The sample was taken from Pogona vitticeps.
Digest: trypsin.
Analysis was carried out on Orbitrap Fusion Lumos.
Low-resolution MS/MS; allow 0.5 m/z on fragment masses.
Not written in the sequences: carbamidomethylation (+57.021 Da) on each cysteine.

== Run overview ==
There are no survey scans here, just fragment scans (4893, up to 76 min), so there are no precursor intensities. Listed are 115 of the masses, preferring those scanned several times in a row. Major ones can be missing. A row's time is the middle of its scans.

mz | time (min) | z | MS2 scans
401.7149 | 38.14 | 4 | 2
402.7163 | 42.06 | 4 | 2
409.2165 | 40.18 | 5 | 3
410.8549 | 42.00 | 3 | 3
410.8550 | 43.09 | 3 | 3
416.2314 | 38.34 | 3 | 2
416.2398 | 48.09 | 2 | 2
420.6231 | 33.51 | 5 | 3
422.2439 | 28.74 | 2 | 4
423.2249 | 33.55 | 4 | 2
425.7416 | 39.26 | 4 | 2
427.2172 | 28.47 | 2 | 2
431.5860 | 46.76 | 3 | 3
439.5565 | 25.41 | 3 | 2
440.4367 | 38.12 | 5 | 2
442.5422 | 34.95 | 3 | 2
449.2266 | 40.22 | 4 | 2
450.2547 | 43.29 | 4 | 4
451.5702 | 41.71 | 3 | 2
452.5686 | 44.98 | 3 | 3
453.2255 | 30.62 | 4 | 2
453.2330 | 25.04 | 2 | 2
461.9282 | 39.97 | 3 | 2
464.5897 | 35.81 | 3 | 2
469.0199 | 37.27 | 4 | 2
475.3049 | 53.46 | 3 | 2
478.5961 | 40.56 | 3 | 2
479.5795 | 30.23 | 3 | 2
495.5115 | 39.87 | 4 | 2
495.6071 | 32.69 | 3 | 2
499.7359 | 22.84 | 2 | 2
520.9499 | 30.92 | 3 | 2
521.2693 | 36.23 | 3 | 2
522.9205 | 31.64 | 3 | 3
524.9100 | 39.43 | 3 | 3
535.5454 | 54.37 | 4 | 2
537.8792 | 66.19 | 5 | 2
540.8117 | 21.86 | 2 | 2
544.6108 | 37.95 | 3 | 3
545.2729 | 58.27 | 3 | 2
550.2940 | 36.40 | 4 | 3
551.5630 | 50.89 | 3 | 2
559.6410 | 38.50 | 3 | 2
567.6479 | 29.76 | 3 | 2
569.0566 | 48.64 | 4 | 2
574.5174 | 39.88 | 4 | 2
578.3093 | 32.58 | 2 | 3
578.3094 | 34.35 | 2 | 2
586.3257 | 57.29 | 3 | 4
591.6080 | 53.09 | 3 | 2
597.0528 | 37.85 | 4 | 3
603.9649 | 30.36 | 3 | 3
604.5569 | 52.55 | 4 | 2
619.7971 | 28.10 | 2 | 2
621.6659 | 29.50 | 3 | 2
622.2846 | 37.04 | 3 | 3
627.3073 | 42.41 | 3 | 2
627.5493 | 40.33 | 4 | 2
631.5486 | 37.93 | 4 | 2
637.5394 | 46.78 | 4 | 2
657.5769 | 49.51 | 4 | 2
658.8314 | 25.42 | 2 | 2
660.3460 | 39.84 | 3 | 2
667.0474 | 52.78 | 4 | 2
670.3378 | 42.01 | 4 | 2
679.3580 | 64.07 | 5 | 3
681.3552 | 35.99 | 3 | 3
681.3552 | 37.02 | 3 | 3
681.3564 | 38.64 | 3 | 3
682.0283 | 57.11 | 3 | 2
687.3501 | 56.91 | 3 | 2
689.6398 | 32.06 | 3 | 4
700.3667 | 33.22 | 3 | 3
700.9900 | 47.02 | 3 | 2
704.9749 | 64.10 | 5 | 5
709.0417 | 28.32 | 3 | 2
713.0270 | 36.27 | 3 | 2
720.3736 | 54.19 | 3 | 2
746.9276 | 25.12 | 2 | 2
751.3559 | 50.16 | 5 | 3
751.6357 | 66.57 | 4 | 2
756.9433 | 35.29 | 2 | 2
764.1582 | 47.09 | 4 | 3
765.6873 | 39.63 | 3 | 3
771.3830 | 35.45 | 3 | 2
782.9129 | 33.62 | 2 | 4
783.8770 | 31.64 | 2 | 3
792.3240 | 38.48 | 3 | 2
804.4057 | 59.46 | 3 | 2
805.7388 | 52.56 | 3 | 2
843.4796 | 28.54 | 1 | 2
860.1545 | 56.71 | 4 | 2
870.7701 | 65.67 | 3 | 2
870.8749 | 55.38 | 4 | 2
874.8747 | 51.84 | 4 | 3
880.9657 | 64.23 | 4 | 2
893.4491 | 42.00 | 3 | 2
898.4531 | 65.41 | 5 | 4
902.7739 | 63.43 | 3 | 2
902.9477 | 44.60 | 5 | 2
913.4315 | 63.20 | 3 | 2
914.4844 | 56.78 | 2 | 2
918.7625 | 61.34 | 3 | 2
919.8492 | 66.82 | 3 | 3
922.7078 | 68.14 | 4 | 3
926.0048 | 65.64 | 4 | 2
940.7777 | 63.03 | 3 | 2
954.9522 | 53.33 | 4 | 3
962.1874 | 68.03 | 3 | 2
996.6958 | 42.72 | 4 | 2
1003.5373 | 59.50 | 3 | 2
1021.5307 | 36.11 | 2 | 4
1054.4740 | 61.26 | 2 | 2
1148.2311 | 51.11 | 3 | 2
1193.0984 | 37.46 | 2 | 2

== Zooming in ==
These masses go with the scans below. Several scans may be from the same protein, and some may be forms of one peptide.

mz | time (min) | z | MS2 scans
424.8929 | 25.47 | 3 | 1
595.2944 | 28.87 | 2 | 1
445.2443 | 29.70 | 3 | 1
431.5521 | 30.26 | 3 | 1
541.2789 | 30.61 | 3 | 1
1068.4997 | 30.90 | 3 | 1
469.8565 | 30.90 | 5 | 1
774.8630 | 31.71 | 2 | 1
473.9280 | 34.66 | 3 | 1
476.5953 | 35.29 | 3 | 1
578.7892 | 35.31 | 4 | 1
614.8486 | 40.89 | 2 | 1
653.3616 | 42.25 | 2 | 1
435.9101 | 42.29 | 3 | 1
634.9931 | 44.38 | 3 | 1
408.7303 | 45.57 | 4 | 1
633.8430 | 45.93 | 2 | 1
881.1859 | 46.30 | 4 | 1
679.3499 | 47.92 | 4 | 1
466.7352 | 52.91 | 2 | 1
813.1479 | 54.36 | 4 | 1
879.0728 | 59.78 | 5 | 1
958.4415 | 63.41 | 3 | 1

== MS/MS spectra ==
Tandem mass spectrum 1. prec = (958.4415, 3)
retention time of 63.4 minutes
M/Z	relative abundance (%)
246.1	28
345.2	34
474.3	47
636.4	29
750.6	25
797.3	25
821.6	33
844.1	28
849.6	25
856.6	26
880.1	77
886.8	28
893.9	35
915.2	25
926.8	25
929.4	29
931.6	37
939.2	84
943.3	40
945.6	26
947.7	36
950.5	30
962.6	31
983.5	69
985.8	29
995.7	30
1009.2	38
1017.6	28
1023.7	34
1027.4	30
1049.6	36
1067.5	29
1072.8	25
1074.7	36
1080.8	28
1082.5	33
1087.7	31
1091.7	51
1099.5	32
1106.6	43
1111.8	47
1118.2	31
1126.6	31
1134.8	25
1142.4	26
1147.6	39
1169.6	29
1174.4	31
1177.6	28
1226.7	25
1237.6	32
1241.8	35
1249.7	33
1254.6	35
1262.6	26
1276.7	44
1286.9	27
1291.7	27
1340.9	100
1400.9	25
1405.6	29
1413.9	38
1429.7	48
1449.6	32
Best hit: YKNMVPFENMTLEEYYEAFPETK (confidence 99%)
Protein: ATP synthase subunit d, mitochondrial (ATP5PD, A0A6J0UPL3)
Peak assignments: 1091.7 = b_17++; 474.3 = y_4+; 1276.7 = y_10+; 1147.6 = y_9+; 1254.6 = b_10+; 821.6 = y_7+; 1027.4 = b_16++; 1405.6 = y_11+; 636.4 = b_5+; 1291.7 = y_21++; 945.6 = b_15++

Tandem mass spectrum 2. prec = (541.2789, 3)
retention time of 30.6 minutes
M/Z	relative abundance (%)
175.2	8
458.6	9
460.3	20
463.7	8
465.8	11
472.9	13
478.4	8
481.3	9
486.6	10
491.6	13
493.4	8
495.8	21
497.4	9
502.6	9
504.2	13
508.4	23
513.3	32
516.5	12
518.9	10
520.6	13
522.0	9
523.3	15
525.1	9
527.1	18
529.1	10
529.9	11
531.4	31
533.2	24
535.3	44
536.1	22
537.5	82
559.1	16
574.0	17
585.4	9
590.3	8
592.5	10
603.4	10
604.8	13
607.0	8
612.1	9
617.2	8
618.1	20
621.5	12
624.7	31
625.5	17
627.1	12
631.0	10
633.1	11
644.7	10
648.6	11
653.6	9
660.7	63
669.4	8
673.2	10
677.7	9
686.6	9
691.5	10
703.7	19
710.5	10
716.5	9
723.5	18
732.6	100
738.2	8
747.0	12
Best hit: SAGSATSLTSQGDRKR (confidence 90%)
Protein: Centrosomal protein of 170 kDa isoform X3 (CEP170, A0ABM5FUV3)
Peak assignments: 732.6 = y_14++; 660.7 = y_12++ or b_14++; 535.3 = parent-H2O+++; 624.7 = y_11++; 175.2 = y_1+

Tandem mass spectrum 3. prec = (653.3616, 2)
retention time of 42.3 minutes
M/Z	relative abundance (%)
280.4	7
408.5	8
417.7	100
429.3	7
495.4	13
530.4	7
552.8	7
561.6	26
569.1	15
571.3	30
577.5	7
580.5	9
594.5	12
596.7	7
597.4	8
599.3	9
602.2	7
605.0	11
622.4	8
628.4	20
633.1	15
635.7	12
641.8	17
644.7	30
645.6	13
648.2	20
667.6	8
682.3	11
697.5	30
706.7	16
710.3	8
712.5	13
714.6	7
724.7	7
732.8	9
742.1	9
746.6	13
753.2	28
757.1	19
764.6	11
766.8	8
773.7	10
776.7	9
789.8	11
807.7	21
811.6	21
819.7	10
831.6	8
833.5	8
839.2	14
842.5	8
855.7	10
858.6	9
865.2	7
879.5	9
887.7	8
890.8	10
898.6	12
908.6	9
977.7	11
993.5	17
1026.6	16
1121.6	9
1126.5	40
Best hit: LAKNDGIVSKNF (confidence 99%)
Protein: 40S ribosomal protein S21 (RPS21, A0A6J0USW5)
Peak assignments: 644.7 = parent-H2O++; 561.6 = y_10++; 811.6 = b_8+; 993.5 = y_9+; 1026.6 = b_10+; 712.5 = b_7+; 495.4 = y_4+; 898.6 = b_9+; 594.5 = y_5+; 764.6 = y_7+; 599.3 = b_6+; 1121.6 = y_10+; 879.5 = y_8+; 408.5 = y_3+; 577.5 = y_5-NH3+; 280.4 = y_2+

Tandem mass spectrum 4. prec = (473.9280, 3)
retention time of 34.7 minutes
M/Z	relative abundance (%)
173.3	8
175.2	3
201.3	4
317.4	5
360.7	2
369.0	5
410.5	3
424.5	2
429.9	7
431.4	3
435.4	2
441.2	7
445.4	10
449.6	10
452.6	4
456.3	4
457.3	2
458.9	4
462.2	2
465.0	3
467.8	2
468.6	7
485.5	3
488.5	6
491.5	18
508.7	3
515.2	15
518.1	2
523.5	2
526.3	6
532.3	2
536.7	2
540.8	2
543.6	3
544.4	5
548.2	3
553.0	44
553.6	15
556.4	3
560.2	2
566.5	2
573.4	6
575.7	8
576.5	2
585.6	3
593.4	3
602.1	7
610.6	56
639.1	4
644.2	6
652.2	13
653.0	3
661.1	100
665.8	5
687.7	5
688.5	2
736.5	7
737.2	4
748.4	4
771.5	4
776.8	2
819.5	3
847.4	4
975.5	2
Best hit: VTDERFVQKAAR (confidence 99%)
Protein: Protein phosphatase 1E (PPM1E, A0ABM5ENE6)
Peak assignments: 661.1 = y_11++; 610.6 = y_10++; 652.2 = y_11-H2O++; 445.4 = y_4+; 173.3 = a_2+; 317.4 = y_3+; 748.4 = b_6+; 847.4 = b_7+; 201.3 = b_2+; 175.2 = y_1+; 819.5 = y_7+

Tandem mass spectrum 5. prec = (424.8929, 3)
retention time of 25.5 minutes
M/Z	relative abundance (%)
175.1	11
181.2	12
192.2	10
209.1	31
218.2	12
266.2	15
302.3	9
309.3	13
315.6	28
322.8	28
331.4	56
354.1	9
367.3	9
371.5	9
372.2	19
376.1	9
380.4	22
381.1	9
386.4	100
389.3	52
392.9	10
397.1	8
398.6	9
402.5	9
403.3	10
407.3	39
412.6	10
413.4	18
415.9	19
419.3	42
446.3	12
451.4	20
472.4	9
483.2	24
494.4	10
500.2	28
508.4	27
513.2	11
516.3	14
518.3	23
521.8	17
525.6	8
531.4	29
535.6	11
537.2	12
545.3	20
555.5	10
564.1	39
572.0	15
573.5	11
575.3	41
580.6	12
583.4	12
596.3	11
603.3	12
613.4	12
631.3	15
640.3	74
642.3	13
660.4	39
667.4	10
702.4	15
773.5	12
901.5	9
Best hit: KQDGAIENRNK (confidence 99%)
Protein: Calcium-transporting ATPase (ATP2B1, A0A6J0S9S0)
Peak assignments: 419.3 = parent-H2O+++; 660.4 = y_5+; 564.1 = b_10++; 209.1 = y_3++; 531.4 = y_4+; 500.2 = b_5+; 451.4 = y_8++; 372.2 = b_3+; 613.4 = b_6+; 773.5 = y_6+; 901.5 = y_8+

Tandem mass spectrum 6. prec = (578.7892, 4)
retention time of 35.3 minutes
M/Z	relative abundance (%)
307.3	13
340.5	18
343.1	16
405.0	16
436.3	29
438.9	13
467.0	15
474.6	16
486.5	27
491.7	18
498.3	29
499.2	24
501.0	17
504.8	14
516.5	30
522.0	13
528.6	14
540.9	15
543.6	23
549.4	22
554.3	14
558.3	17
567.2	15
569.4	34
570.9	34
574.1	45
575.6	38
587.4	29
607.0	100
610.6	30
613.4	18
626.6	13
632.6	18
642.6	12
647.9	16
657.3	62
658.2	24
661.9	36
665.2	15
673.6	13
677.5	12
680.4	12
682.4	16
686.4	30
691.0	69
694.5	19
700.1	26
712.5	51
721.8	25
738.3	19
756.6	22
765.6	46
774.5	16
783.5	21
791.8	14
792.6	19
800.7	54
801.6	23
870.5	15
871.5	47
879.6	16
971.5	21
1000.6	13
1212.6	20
Best hit: GKGVSSPVASETPDEPPKGETSR (confidence 99%)
Protein: SH3-containing GRB2-like protein 3-interacting protein 1 (SGIP1, A0ABM5G895)
Peak assignments: 607.0 = y_11++; 691.0 = y_20+++; 657.3 = y_12++ or b_14++; 800.7 = y_15++; 712.5 = b_8+; 871.5 = y_8+; 765.6 = y_14++; 516.5 = b_6+; 498.3 = b_6-H2O+; 721.8 = b_15++ or y_13++; 549.4 = y_5+; 783.5 = b_9+; 1212.6 = y_11+; 694.5 = b_8-H2O+; 613.4 = b_7+; 774.5 = y_7+; 870.5 = b_10+; 1000.6 = y_9+; 307.3 = b_7++; 438.9 = y_12+++; 677.5 = y_6+

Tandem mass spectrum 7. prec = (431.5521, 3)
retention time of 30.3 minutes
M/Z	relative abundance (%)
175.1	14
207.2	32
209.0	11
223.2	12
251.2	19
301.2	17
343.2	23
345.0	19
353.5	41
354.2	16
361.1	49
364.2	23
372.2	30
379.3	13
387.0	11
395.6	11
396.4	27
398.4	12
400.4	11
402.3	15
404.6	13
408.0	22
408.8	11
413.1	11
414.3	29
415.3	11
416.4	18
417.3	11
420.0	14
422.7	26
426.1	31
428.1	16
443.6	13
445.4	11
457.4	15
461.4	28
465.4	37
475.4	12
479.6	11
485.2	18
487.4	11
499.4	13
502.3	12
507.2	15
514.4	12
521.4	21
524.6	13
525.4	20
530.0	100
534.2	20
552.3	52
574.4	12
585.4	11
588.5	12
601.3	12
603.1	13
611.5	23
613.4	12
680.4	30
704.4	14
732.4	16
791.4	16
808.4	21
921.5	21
Best hit: AYHLQKSTCGK (confidence 99%)
Protein: Ribosomal protein L37 (RPL37, A0ABM5FU34)
Peak assignments: 530.0 = y_9++; 552.3 = y_5+; 353.5 = y_9+++; 465.4 = b_8++; 207.2 = a_2+; 680.4 = y_6+; 372.2 = b_3+; 461.4 = y_8++; 364.2 = y_3+; 611.5 = y_10++; 921.5 = y_8+; 808.4 = y_7+; 485.2 = b_4+; 354.2 = b_3-H2O+; 613.4 = b_5+

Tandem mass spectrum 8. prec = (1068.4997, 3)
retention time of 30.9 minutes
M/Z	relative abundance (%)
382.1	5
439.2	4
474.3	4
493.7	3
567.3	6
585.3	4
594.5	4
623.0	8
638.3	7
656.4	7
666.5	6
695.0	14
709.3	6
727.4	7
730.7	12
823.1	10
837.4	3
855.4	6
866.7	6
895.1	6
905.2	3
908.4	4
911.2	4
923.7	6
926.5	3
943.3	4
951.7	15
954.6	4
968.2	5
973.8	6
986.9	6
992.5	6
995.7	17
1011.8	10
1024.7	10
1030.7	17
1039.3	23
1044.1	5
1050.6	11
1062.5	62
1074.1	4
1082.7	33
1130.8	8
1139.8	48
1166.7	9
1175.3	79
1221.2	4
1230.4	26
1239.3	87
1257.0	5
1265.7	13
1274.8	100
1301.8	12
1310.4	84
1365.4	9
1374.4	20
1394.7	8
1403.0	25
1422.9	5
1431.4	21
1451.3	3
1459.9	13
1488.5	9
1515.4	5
Best hit: GGGGGGGGQAAQANSSSGGGSGQAGSGGGSGSAAKQLRR (confidence 99%)
Protein: SERPINE1 mRNA-binding protein 1 isoform X1 (SERBP1, A0A6J0TVA7)
Peak assignments: 1274.8 = y_29++; 1239.3 = y_28++; 1310.4 = y_30++; 1175.3 = y_27++; 1062.5 = parent-H2O+++; 1139.8 = y_26++; 1082.7 = y_25++; 1230.4 = y_28-H2O++ or y_28-NH3++; 1403.0 = y_32++; 1039.3 = y_24++; 1431.4 = y_33++; 1374.4 = y_31++; 995.7 = y_23++; 1030.7 = y_37+++ or y_24-NH3++; 695.0 = y_15++; 1459.9 = y_16+ or y_34++; 1265.7 = y_29-H2O++; 730.7 = y_16++; 1011.8 = y_36+++; 823.1 = y_18++; 1488.5 = y_35++; 1365.4 = y_31-H2O++; 1130.8 = y_11+ or y_26-H2O++; 623.0 = y_13++; 656.4 = b_10+; 638.3 = b_10-H2O+; 727.4 = b_11+; 709.3 = b_11-H2O+; 666.5 = y_14++; 866.7 = y_19++; 923.7 = y_21++; 567.3 = b_9-H2O+; 855.4 = b_12+; 895.1 = y_20++; 382.1 = b_7-H2O+; 1515.4 = b_38++; 585.3 = b_9+; 594.5 = y_12++; 439.2 = b_8-H2O+; 837.4 = b_12-H2O+; 926.5 = b_13+

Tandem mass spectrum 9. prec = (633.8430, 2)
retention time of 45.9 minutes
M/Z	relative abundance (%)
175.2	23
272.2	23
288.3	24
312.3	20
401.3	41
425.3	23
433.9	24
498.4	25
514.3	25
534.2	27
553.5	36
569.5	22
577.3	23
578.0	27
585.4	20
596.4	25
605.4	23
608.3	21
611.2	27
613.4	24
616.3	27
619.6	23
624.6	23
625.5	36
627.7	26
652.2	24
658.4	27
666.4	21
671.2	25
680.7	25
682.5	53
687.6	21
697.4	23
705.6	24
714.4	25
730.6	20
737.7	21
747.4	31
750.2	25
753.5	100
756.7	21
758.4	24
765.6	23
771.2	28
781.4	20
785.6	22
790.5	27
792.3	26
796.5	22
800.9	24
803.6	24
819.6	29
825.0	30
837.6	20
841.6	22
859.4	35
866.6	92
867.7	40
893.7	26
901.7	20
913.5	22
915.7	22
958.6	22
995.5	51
Best hit: (ac)-ASAELAEKLHR (confidence 99%)
Protein: EF-hand domain-containing protein D1 (EFHD1, A0A6J0T393)
Peak assignments: 753.5 = y_6+; 866.6 = y_7+; 682.5 = y_5+; 995.5 = y_8+; 401.3 = b_4+; 867.7 = y_7+ isotope; 553.5 = y_4+; 514.3 = b_5+; 714.4 = b_7+; 498.4 = y_8++; 433.9 = y_7++; 175.2 = y_1+; 425.3 = y_3+; 272.2 = b_3+; 312.3 = y_2+; 585.4 = b_6+

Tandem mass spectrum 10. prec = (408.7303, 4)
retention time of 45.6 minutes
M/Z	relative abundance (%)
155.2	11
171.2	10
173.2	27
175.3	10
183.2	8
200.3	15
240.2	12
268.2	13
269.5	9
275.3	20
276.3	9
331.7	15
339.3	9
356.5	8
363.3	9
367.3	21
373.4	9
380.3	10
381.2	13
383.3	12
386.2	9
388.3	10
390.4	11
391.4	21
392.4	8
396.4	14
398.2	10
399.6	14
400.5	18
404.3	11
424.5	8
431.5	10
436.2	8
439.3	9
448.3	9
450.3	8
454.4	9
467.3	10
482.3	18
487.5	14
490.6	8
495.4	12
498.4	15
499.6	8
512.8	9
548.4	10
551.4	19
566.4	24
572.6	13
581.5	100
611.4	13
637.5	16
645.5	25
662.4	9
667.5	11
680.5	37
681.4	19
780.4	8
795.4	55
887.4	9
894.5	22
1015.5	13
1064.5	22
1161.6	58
Best hit: TAVAKPGLVDEFEKK (confidence 99%)
Protein: ATP synthase subunit d, mitochondrial (ATP5PD, A0A6J0UPL3)
Peak assignments: 581.5 = y_10++; 1161.6 = y_10+; 795.4 = y_6+; 680.5 = y_5+; 173.2 = b_2+; 645.5 = y_11++; 894.5 = y_7+; 1064.5 = y_9+; 275.3 = y_2+; 551.4 = y_4+; 681.4 = y_5+ isotope; 487.5 = y_13+++; 404.3 = y_3+; 155.2 = b_2-H2O+; 662.4 = y_5-H2O+; 386.2 = y_3-H2O+; 454.4 = y_12+++ or b_5-NH3+

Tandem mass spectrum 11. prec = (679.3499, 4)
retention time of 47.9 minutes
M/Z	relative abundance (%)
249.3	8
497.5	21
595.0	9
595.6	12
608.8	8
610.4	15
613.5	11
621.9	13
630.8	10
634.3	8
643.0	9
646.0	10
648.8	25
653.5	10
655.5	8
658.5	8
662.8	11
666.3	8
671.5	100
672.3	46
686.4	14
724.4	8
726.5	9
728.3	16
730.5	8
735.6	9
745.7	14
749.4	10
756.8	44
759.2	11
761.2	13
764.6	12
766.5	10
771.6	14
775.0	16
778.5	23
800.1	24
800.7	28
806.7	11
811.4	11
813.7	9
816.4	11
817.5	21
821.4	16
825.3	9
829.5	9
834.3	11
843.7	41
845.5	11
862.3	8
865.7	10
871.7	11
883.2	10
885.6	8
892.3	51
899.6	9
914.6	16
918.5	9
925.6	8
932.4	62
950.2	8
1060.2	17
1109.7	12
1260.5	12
Best hit: SGSRNPSMDPSSGLPGRLPPGAVPPGAR (confidence 99%)
Protein: Proteasome inhibitor PI31 subunit (PSMF1, A0A6J0SCR7)
Peak assignments: 671.5 = y_14++; 932.4 = b_9+; 892.3 = y_19++; 756.8 = y_16++; 843.7 = y_18++; 800.1 = y_17++; 497.5 = y_5+; 817.5 = b_8+; 1060.2 = b_22++; 728.3 = y_15++; 821.4 = y_9+; 686.4 = b_7+; 764.6 = b_16++; 1260.5 = b_13+; 1109.7 = b_23++; 630.8 = b_13++; 918.5 = y_10+; 249.3 = y_5++; 724.4 = y_8+

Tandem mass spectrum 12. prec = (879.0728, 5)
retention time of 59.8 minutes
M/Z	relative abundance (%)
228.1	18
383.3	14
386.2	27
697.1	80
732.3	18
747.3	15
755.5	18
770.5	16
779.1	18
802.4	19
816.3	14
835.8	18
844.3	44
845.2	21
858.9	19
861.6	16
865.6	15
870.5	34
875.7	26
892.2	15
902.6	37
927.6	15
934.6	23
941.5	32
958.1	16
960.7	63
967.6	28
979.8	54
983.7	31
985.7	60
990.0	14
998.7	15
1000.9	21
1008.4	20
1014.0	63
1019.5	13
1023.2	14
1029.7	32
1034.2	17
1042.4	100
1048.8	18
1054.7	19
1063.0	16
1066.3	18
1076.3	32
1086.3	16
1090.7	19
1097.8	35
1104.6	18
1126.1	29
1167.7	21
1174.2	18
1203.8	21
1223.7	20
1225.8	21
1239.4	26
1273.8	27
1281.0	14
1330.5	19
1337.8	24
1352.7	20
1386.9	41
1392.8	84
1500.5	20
Best hit: no peptide assigned

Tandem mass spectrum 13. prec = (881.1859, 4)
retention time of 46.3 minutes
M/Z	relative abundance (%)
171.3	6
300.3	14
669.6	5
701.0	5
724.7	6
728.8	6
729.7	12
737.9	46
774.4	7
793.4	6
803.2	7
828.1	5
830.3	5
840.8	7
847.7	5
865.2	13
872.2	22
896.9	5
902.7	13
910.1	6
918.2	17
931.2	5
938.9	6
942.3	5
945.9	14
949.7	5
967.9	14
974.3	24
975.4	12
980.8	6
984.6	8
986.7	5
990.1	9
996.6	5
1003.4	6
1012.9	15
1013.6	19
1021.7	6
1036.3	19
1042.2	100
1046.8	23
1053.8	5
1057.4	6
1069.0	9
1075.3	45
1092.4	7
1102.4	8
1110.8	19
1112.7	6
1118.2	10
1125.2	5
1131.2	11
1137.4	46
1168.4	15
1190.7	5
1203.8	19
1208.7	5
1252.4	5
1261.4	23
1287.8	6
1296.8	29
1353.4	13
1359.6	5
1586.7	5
Best hit: LGEVSDSELADADKASVASEVSTTSSTSKPPSGRR (confidence 99%)
Protein: Centrosomal protein of 170 kDa isoform X3 (CEP170, A0ABM5FUV3)
Peak assignments: 1042.2 = y_31+++; 1075.3 = y_32+++; 1296.8 = y_26++; 1046.8 = y_21++; 1261.4 = y_25++; 1110.8 = y_22++; 1203.8 = y_24++; 918.2 = y_18++; 1012.9 = y_30+++; 1168.4 = y_23++; 300.3 = b_3+; 945.9 = y_28+++ or b_29-H2O+++; 967.9 = y_19++; 902.7 = y_27+++; 1353.4 = y_27++; 1118.2 = y_33+++; 984.6 = b_30+++ or b_10-NH3+; 774.4 = y_15++; 171.3 = b_2+; 1287.8 = y_26-H2O++; 669.6 = y_6+

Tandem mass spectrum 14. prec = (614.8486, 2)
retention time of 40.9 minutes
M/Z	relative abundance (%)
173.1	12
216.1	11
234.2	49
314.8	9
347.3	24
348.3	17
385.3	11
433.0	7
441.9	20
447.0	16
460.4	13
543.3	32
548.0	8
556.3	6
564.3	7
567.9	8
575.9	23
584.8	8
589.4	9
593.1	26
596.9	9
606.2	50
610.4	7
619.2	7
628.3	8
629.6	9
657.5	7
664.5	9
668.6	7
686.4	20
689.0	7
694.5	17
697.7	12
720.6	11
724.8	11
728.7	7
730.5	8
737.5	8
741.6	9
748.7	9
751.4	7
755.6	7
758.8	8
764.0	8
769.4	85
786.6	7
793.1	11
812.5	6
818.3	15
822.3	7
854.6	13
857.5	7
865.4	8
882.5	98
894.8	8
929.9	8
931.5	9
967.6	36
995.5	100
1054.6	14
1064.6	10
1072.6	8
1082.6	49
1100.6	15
Best hit: RSTPTPELLSK (confidence 99%)
Protein: SH3-containing GRB2-like protein 3-interacting protein 1 (SGIP1, A0ABM5G895)
Peak assignments: 995.5 = b_9+; 882.5 = b_8+; 769.4 = b_7+; 606.2 = parent-H2O++; 1082.6 = b_10+; 234.2 = y_2+; 967.6 = a_9+ or y_9-H2O+; 543.3 = b_5+; 347.3 = y_3+; 686.4 = y_6+; 441.9 = b_8++; 1054.6 = y_10-H2O+ or a_10+; 460.4 = y_4+; 385.3 = b_7++ or y_7-H2O++; 216.1 = a_2+ or y_2-H2O+; 1064.6 = b_10-H2O+; 589.4 = y_5+; 865.4 = b_8-NH3+; 1072.6 = y_10+; 751.4 = b_7-H2O+; 668.6 = y_6-H2O+

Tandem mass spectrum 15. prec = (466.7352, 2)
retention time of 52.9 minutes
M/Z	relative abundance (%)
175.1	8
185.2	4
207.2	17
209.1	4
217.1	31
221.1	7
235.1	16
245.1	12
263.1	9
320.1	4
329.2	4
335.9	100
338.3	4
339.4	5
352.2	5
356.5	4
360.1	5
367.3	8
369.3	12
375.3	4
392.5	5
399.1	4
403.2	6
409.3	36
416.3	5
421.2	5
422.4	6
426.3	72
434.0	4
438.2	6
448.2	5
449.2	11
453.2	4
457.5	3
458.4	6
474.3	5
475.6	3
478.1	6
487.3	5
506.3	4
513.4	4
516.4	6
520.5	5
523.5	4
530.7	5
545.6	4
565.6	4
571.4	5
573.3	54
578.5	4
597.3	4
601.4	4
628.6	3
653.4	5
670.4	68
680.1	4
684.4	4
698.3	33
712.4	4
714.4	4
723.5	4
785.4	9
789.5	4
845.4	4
Best hit: FDPFGPPR (confidence 99%)
Protein: Proteasome inhibitor PI31 subunit (PSMF1, A0A6J0SCR7)
Peak assignments: 335.9 = y_6++; 426.3 = y_4+; 670.4 = y_6+; 573.3 = y_5+; 235.1 = a_2+; 369.3 = y_3+; 245.1 = b_2-H2O+; 785.4 = y_7+; 263.1 = b_2+; 175.1 = y_1+; 360.1 = b_3+; 352.2 = y_3-NH3+; 653.4 = y_6-NH3+

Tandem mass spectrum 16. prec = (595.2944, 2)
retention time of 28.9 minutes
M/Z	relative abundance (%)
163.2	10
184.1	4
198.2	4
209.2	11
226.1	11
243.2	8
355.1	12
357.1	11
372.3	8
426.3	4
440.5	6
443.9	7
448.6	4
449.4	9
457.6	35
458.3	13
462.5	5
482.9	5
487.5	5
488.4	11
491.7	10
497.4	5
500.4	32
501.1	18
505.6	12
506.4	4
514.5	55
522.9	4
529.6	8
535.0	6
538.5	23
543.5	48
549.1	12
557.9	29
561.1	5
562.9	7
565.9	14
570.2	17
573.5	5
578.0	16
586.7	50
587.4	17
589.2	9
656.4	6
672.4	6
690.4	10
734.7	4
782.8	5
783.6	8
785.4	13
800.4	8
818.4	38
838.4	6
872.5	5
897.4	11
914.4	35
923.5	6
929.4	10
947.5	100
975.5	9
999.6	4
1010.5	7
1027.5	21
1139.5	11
Best hit: NKEQREEISG (confidence 99%)
Protein: Stathmin (STMN3, A0A6J0VBT3)
Peak assignments: 947.5 = y_8+; 514.5 = b_8++; 586.7 = parent-H2O++; 818.4 = y_7+; 914.4 = b_7+; 457.6 = b_7++; 500.4 = b_4+; 557.9 = b_9++; 538.5 = y_9++; 1027.5 = b_8+; 785.4 = b_6+; 355.1 = b_3-NH3+; 897.4 = b_7-NH3+; 226.1 = b_2-NH3+; 690.4 = y_6+; 163.2 = y_2+; 929.4 = y_8-H2O+; 243.2 = b_2+; 800.4 = y_7-H2O+; 372.3 = b_3+; 1010.5 = b_8-NH3+; 672.4 = y_6-H2O+; 656.4 = b_5+; 999.6 = a_8+

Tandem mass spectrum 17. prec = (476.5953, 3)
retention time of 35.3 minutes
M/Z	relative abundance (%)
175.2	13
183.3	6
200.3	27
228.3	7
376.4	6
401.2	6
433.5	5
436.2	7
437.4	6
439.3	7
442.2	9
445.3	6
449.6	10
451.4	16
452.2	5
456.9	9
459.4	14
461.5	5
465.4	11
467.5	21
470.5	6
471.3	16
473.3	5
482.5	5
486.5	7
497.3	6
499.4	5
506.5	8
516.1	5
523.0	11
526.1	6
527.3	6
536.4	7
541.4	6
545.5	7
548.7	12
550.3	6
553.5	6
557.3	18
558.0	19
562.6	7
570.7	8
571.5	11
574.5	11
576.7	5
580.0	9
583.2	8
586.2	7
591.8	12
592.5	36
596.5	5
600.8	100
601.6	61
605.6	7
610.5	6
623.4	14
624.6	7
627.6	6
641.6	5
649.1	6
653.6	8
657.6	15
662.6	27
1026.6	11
Best hit: no peptide assigned

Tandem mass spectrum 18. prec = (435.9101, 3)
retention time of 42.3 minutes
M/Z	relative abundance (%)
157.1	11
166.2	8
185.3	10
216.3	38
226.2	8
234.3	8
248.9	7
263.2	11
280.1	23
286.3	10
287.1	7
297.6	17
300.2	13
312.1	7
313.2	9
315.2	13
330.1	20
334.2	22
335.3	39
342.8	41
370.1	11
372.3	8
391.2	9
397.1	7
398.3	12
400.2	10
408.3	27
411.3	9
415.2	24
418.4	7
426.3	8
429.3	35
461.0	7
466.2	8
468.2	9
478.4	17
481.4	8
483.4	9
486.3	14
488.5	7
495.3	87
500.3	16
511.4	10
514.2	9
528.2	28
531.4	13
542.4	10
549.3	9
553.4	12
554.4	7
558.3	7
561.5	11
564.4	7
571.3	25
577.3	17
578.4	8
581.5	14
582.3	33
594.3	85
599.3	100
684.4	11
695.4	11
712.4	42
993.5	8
The same neutral mass as scan 3, in a different charge state and at about the same time. Shared peaks include that scan's b_6+, b_7+, y_2+, y_3+, y_4+, y_5+, y_9+ and y_10++.
Best hit: LAKNDGIVSKNF (confidence 99%)
Protein: 40S ribosomal protein S21 (RPS21, A0A6J0USW5)
Peak assignments: 599.3 = b_6+; 495.3 = y_4+; 594.3 = y_5+; 712.4 = b_7+; 342.8 = b_10+++; 408.3 = y_3+; 280.1 = y_2+; 577.3 = y_5-NH3+; 300.2 = b_6++; 157.1 = a_2+ or b_3++; 561.5 = y_10++; 185.3 = b_2+; 542.4 = b_5+; 391.2 = y_3-NH3+; 313.2 = b_3+; 514.2 = b_10++ or a_5+; 166.2 = y_1+; 578.4 = y_5-NH3+ isotope; 993.5 = y_9+

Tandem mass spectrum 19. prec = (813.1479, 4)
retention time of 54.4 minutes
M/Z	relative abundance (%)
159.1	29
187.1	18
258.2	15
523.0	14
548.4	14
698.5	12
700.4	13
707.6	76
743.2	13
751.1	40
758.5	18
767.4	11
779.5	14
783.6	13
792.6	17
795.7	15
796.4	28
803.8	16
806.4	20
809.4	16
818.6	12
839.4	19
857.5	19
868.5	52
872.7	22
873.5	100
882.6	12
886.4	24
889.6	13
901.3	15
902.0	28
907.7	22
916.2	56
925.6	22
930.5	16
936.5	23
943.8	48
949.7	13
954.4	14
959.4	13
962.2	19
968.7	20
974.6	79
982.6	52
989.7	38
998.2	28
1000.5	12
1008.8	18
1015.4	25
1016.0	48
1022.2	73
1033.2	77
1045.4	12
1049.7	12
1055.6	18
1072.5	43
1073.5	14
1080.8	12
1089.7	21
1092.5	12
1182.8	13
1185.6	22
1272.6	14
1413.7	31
Best hit: SVAANAEDKWISFSDQSPENVTPEVTSRGK (confidence 99%)
Protein: SH3-containing GRB2-like protein 3-interacting protein 1 (SGIP1, A0ABM5G895)
Peak assignments: 873.5 = y_8+; 974.6 = y_9+; 1033.2 = y_19++; 707.6 = y_13++; 1022.2 = y_28+++; 916.2 = y_17++; 868.5 = b_9-H2O+; 1072.5 = b_10+; 751.1 = y_14++; 989.7 = y_18++; 1413.7 = y_13+; 159.1 = imm(W); 998.2 = y_27+++; 886.4 = b_9+; 936.5 = y_25+++; 1185.6 = b_11+; 872.7 = y_16++; 1089.7 = y_20++; 758.5 = b_8+ or y_7-H2O+; 1055.6 = y_10-H2O+; 187.1 = b_2+; 258.2 = b_3+; 1073.5 = b_10+ isotope; 1272.6 = b_12+; 548.4 = y_5+; 1182.8 = y_21++; 1080.8 = y_20-H2O++ or b_20-NH3++

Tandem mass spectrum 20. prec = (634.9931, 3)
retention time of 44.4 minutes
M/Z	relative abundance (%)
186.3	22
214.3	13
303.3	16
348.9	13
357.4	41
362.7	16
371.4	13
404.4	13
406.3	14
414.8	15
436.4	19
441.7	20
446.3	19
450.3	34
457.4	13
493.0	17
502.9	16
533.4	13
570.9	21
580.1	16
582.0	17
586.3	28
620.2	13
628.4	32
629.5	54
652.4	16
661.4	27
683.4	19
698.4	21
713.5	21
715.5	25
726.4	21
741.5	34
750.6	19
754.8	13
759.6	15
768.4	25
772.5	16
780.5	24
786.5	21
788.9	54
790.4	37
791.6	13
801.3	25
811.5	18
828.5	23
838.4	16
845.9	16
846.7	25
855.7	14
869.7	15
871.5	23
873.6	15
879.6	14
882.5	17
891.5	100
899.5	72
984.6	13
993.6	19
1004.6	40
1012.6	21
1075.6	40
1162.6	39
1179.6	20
Best hit: MAVVKALDAISEEDFHK (confidence 75%)
Protein: tRNA pseudouridine(55) synthase (PUS10, A0ABM5FCG6), if the peptide is right
Peak assignments: 891.5 = y_7+; 899.5 = b_9+; 357.4 = b_7++; 1004.6 = y_8+; 1075.6 = y_9+; 450.3 = b_9++; 828.5 = b_8+; 1012.6 = b_10+; 713.5 = b_7+; 446.3 = y_7++; 502.9 = y_8++; 652.4 = y_11++; 414.8 = b_8++

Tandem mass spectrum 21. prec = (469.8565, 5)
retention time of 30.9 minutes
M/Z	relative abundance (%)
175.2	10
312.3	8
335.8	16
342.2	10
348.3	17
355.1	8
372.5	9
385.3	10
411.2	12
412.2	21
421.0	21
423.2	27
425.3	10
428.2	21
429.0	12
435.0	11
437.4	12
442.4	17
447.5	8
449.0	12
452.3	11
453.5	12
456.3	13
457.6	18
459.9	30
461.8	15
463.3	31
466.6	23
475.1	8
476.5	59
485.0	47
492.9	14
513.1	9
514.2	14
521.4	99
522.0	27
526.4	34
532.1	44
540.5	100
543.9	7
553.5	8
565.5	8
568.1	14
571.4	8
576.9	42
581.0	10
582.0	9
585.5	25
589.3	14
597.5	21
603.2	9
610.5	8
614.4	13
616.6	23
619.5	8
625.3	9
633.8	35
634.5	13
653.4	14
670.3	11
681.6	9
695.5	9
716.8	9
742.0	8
Best hit: IGRRPDQQQPQGEGKPIERR (confidence 99%)
Protein: SERPINE1 mRNA-binding protein 1 isoform X1 (SERBP1, A0A6J0TVA7)
Peak assignments: 540.5 = b_9++; 521.4 = y_9++; 476.5 = b_8++; 633.8 = y_11++; 585.5 = y_10++; 348.3 = b_6++; 670.3 = y_5+; 175.2 = y_1+; 681.6 = b_12++; 695.5 = b_6+

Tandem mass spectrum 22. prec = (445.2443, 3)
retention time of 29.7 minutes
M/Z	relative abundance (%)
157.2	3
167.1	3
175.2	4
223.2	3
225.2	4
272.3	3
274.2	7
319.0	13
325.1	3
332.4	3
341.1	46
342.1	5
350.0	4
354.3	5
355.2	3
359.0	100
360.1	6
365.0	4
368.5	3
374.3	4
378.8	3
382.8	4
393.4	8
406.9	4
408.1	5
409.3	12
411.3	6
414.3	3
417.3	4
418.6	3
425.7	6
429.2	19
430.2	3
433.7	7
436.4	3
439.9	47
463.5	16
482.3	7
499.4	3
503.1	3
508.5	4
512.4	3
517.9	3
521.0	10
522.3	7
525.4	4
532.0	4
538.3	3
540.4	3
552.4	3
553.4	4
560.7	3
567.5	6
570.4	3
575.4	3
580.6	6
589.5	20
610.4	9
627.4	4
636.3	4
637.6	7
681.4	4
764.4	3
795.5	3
Best hit: RHDINAGAARPR (confidence 99%)
Protein: EF-hand domain-containing protein D1 (EFHD1, A0A6J0T393)
Peak assignments: 589.5 = y_11++; 463.5 = y_9++; 319.0 = b_5++; 409.3 = b_3+ or b_8-H2O++; 521.0 = y_10++; 610.4 = y_6-NH3+; 393.4 = y_11+++; 522.3 = b_4+; 636.3 = b_5+; 175.2 = y_1+; 627.4 = y_6+; 272.3 = y_2+; 499.4 = y_4+; 570.4 = y_5+; 764.4 = b_7+

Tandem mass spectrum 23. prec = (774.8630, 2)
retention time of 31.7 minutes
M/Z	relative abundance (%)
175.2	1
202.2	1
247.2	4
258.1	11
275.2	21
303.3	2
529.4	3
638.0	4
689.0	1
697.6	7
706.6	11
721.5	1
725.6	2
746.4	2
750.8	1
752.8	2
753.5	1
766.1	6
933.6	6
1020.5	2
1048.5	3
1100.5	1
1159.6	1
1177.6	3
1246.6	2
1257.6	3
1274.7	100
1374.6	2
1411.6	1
Best hit: HHPEDFQEPEKR (confidence 99%)
Protein: NADH dehydrogenase [ubiquinone] 1 subunit C2 (NDUFC2, A0A6J0V4Y8)
Peak assignments: 1274.7 = y_10+; 275.2 = b_2+; 706.6 = y_11++; 258.1 = b_2-NH3+; 697.6 = y_11-H2O++; 933.6 = y_7+; 766.1 = parent-H2O++; 638.0 = y_10++; 247.2 = a_2+; 529.4 = y_4+; 1177.6 = y_9+; 1048.5 = y_8+; 1257.6 = y_10-NH3+; 303.3 = y_2+; 1246.6 = b_10+; 1374.6 = b_11+; 1020.5 = b_8+; 1100.5 = b_9-NH3+; 175.2 = y_1+; 1159.6 = y_9-H2O+

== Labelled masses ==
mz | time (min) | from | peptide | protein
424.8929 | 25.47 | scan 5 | KQDGAIENRNK | ATP2B1
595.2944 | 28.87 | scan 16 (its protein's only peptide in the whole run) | NKEQREEISG | STMN3 (rests on one peptide)
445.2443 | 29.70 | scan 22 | RHDINAGAARPR | EFHD1
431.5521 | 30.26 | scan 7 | AYHLQKSTCGK | RPL37
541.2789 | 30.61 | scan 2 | SAGSATSLTSQGDRKR | CEP170
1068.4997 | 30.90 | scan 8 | GGGGGGGGQAAQANSSSGGGSGQAGSGGGSGSAAKQLRR | SERBP1
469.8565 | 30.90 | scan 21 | IGRRPDQQQPQGEGKPIERR | SERBP1
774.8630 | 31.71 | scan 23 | HHPEDFQEPEKR | NDUFC2
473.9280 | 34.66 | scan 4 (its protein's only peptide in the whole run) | VTDERFVQKAAR | PPM1E (rests on one peptide)
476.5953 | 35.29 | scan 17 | unknown | -
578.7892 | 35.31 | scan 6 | GKGVSSPVASETPDEPPKGETSR | SGIP1
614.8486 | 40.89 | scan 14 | RSTPTPELLSK | SGIP1
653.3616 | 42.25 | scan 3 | LAKNDGIVSKNF | RPS21
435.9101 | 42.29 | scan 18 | LAKNDGIVSKNF | RPS21
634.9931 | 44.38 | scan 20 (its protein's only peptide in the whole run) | MAVVKALDAISEEDFHK (uncertain) | PUS10, if the peptide is right (rests on one peptide)
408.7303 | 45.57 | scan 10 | TAVAKPGLVDEFEKK | ATP5PD
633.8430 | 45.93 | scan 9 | (ac)-ASAELAEKLHR | EFHD1
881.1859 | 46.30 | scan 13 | LGEVSDSELADADKASVASEVSTTSSTSKPPSGRR | CEP170
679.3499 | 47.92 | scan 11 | SGSRNPSMDPSSGLPGRLPPGAVPPGAR | PSMF1
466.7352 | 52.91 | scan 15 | FDPFGPPR | PSMF1
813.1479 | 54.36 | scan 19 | SVAANAEDKWISFSDQSPENVTPEVTSRGK | SGIP1
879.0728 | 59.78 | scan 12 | unknown | -
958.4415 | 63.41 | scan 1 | YKNMVPFENMTLEEYYEAFPETK | ATP5PD

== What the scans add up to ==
- Scans 1 and 10: 2 peptides of ATP synthase subunit d, mitochondrial (ATP5PD, A0A6J0UPL3). These scans cover residues 59-73 and 122-144 of its 161 residues.
- Scans 2 and 13: 2 peptides of Centrosomal protein of 170 kDa isoform X3 (CEP170, A0ABM5FUV3). These scans cover residues 685-700 and 1168-1202 of its 1655 residues.
- Scans 6, 14 and 19: 3 peptides of SH3-containing GRB2-like protein 3-interacting protein 1 (SGIP1, A0ABM5G895). These scans cover residues 171-181 and 294-344 of its 803 residues.
- Scans 8 and 21: 2 peptides of SERPINE1 mRNA-binding protein 1 isoform X1 (SERBP1, A0A6J0TVA7). These scans cover residues 59-97 and 143-162 of its 460 residues.
- Scans 9 and 22: 2 peptides of EF-hand domain-containing protein D1 (EFHD1, A0A6J0T393). These scans cover residues 2-12 and 71-82 of its 248 residues.
- Scans 11 and 15: 2 peptides of Proteasome inhibitor PI31 subunit (PSMF1, A0A6J0SCR7). These scans cover residues 218-253 of its 274 residues.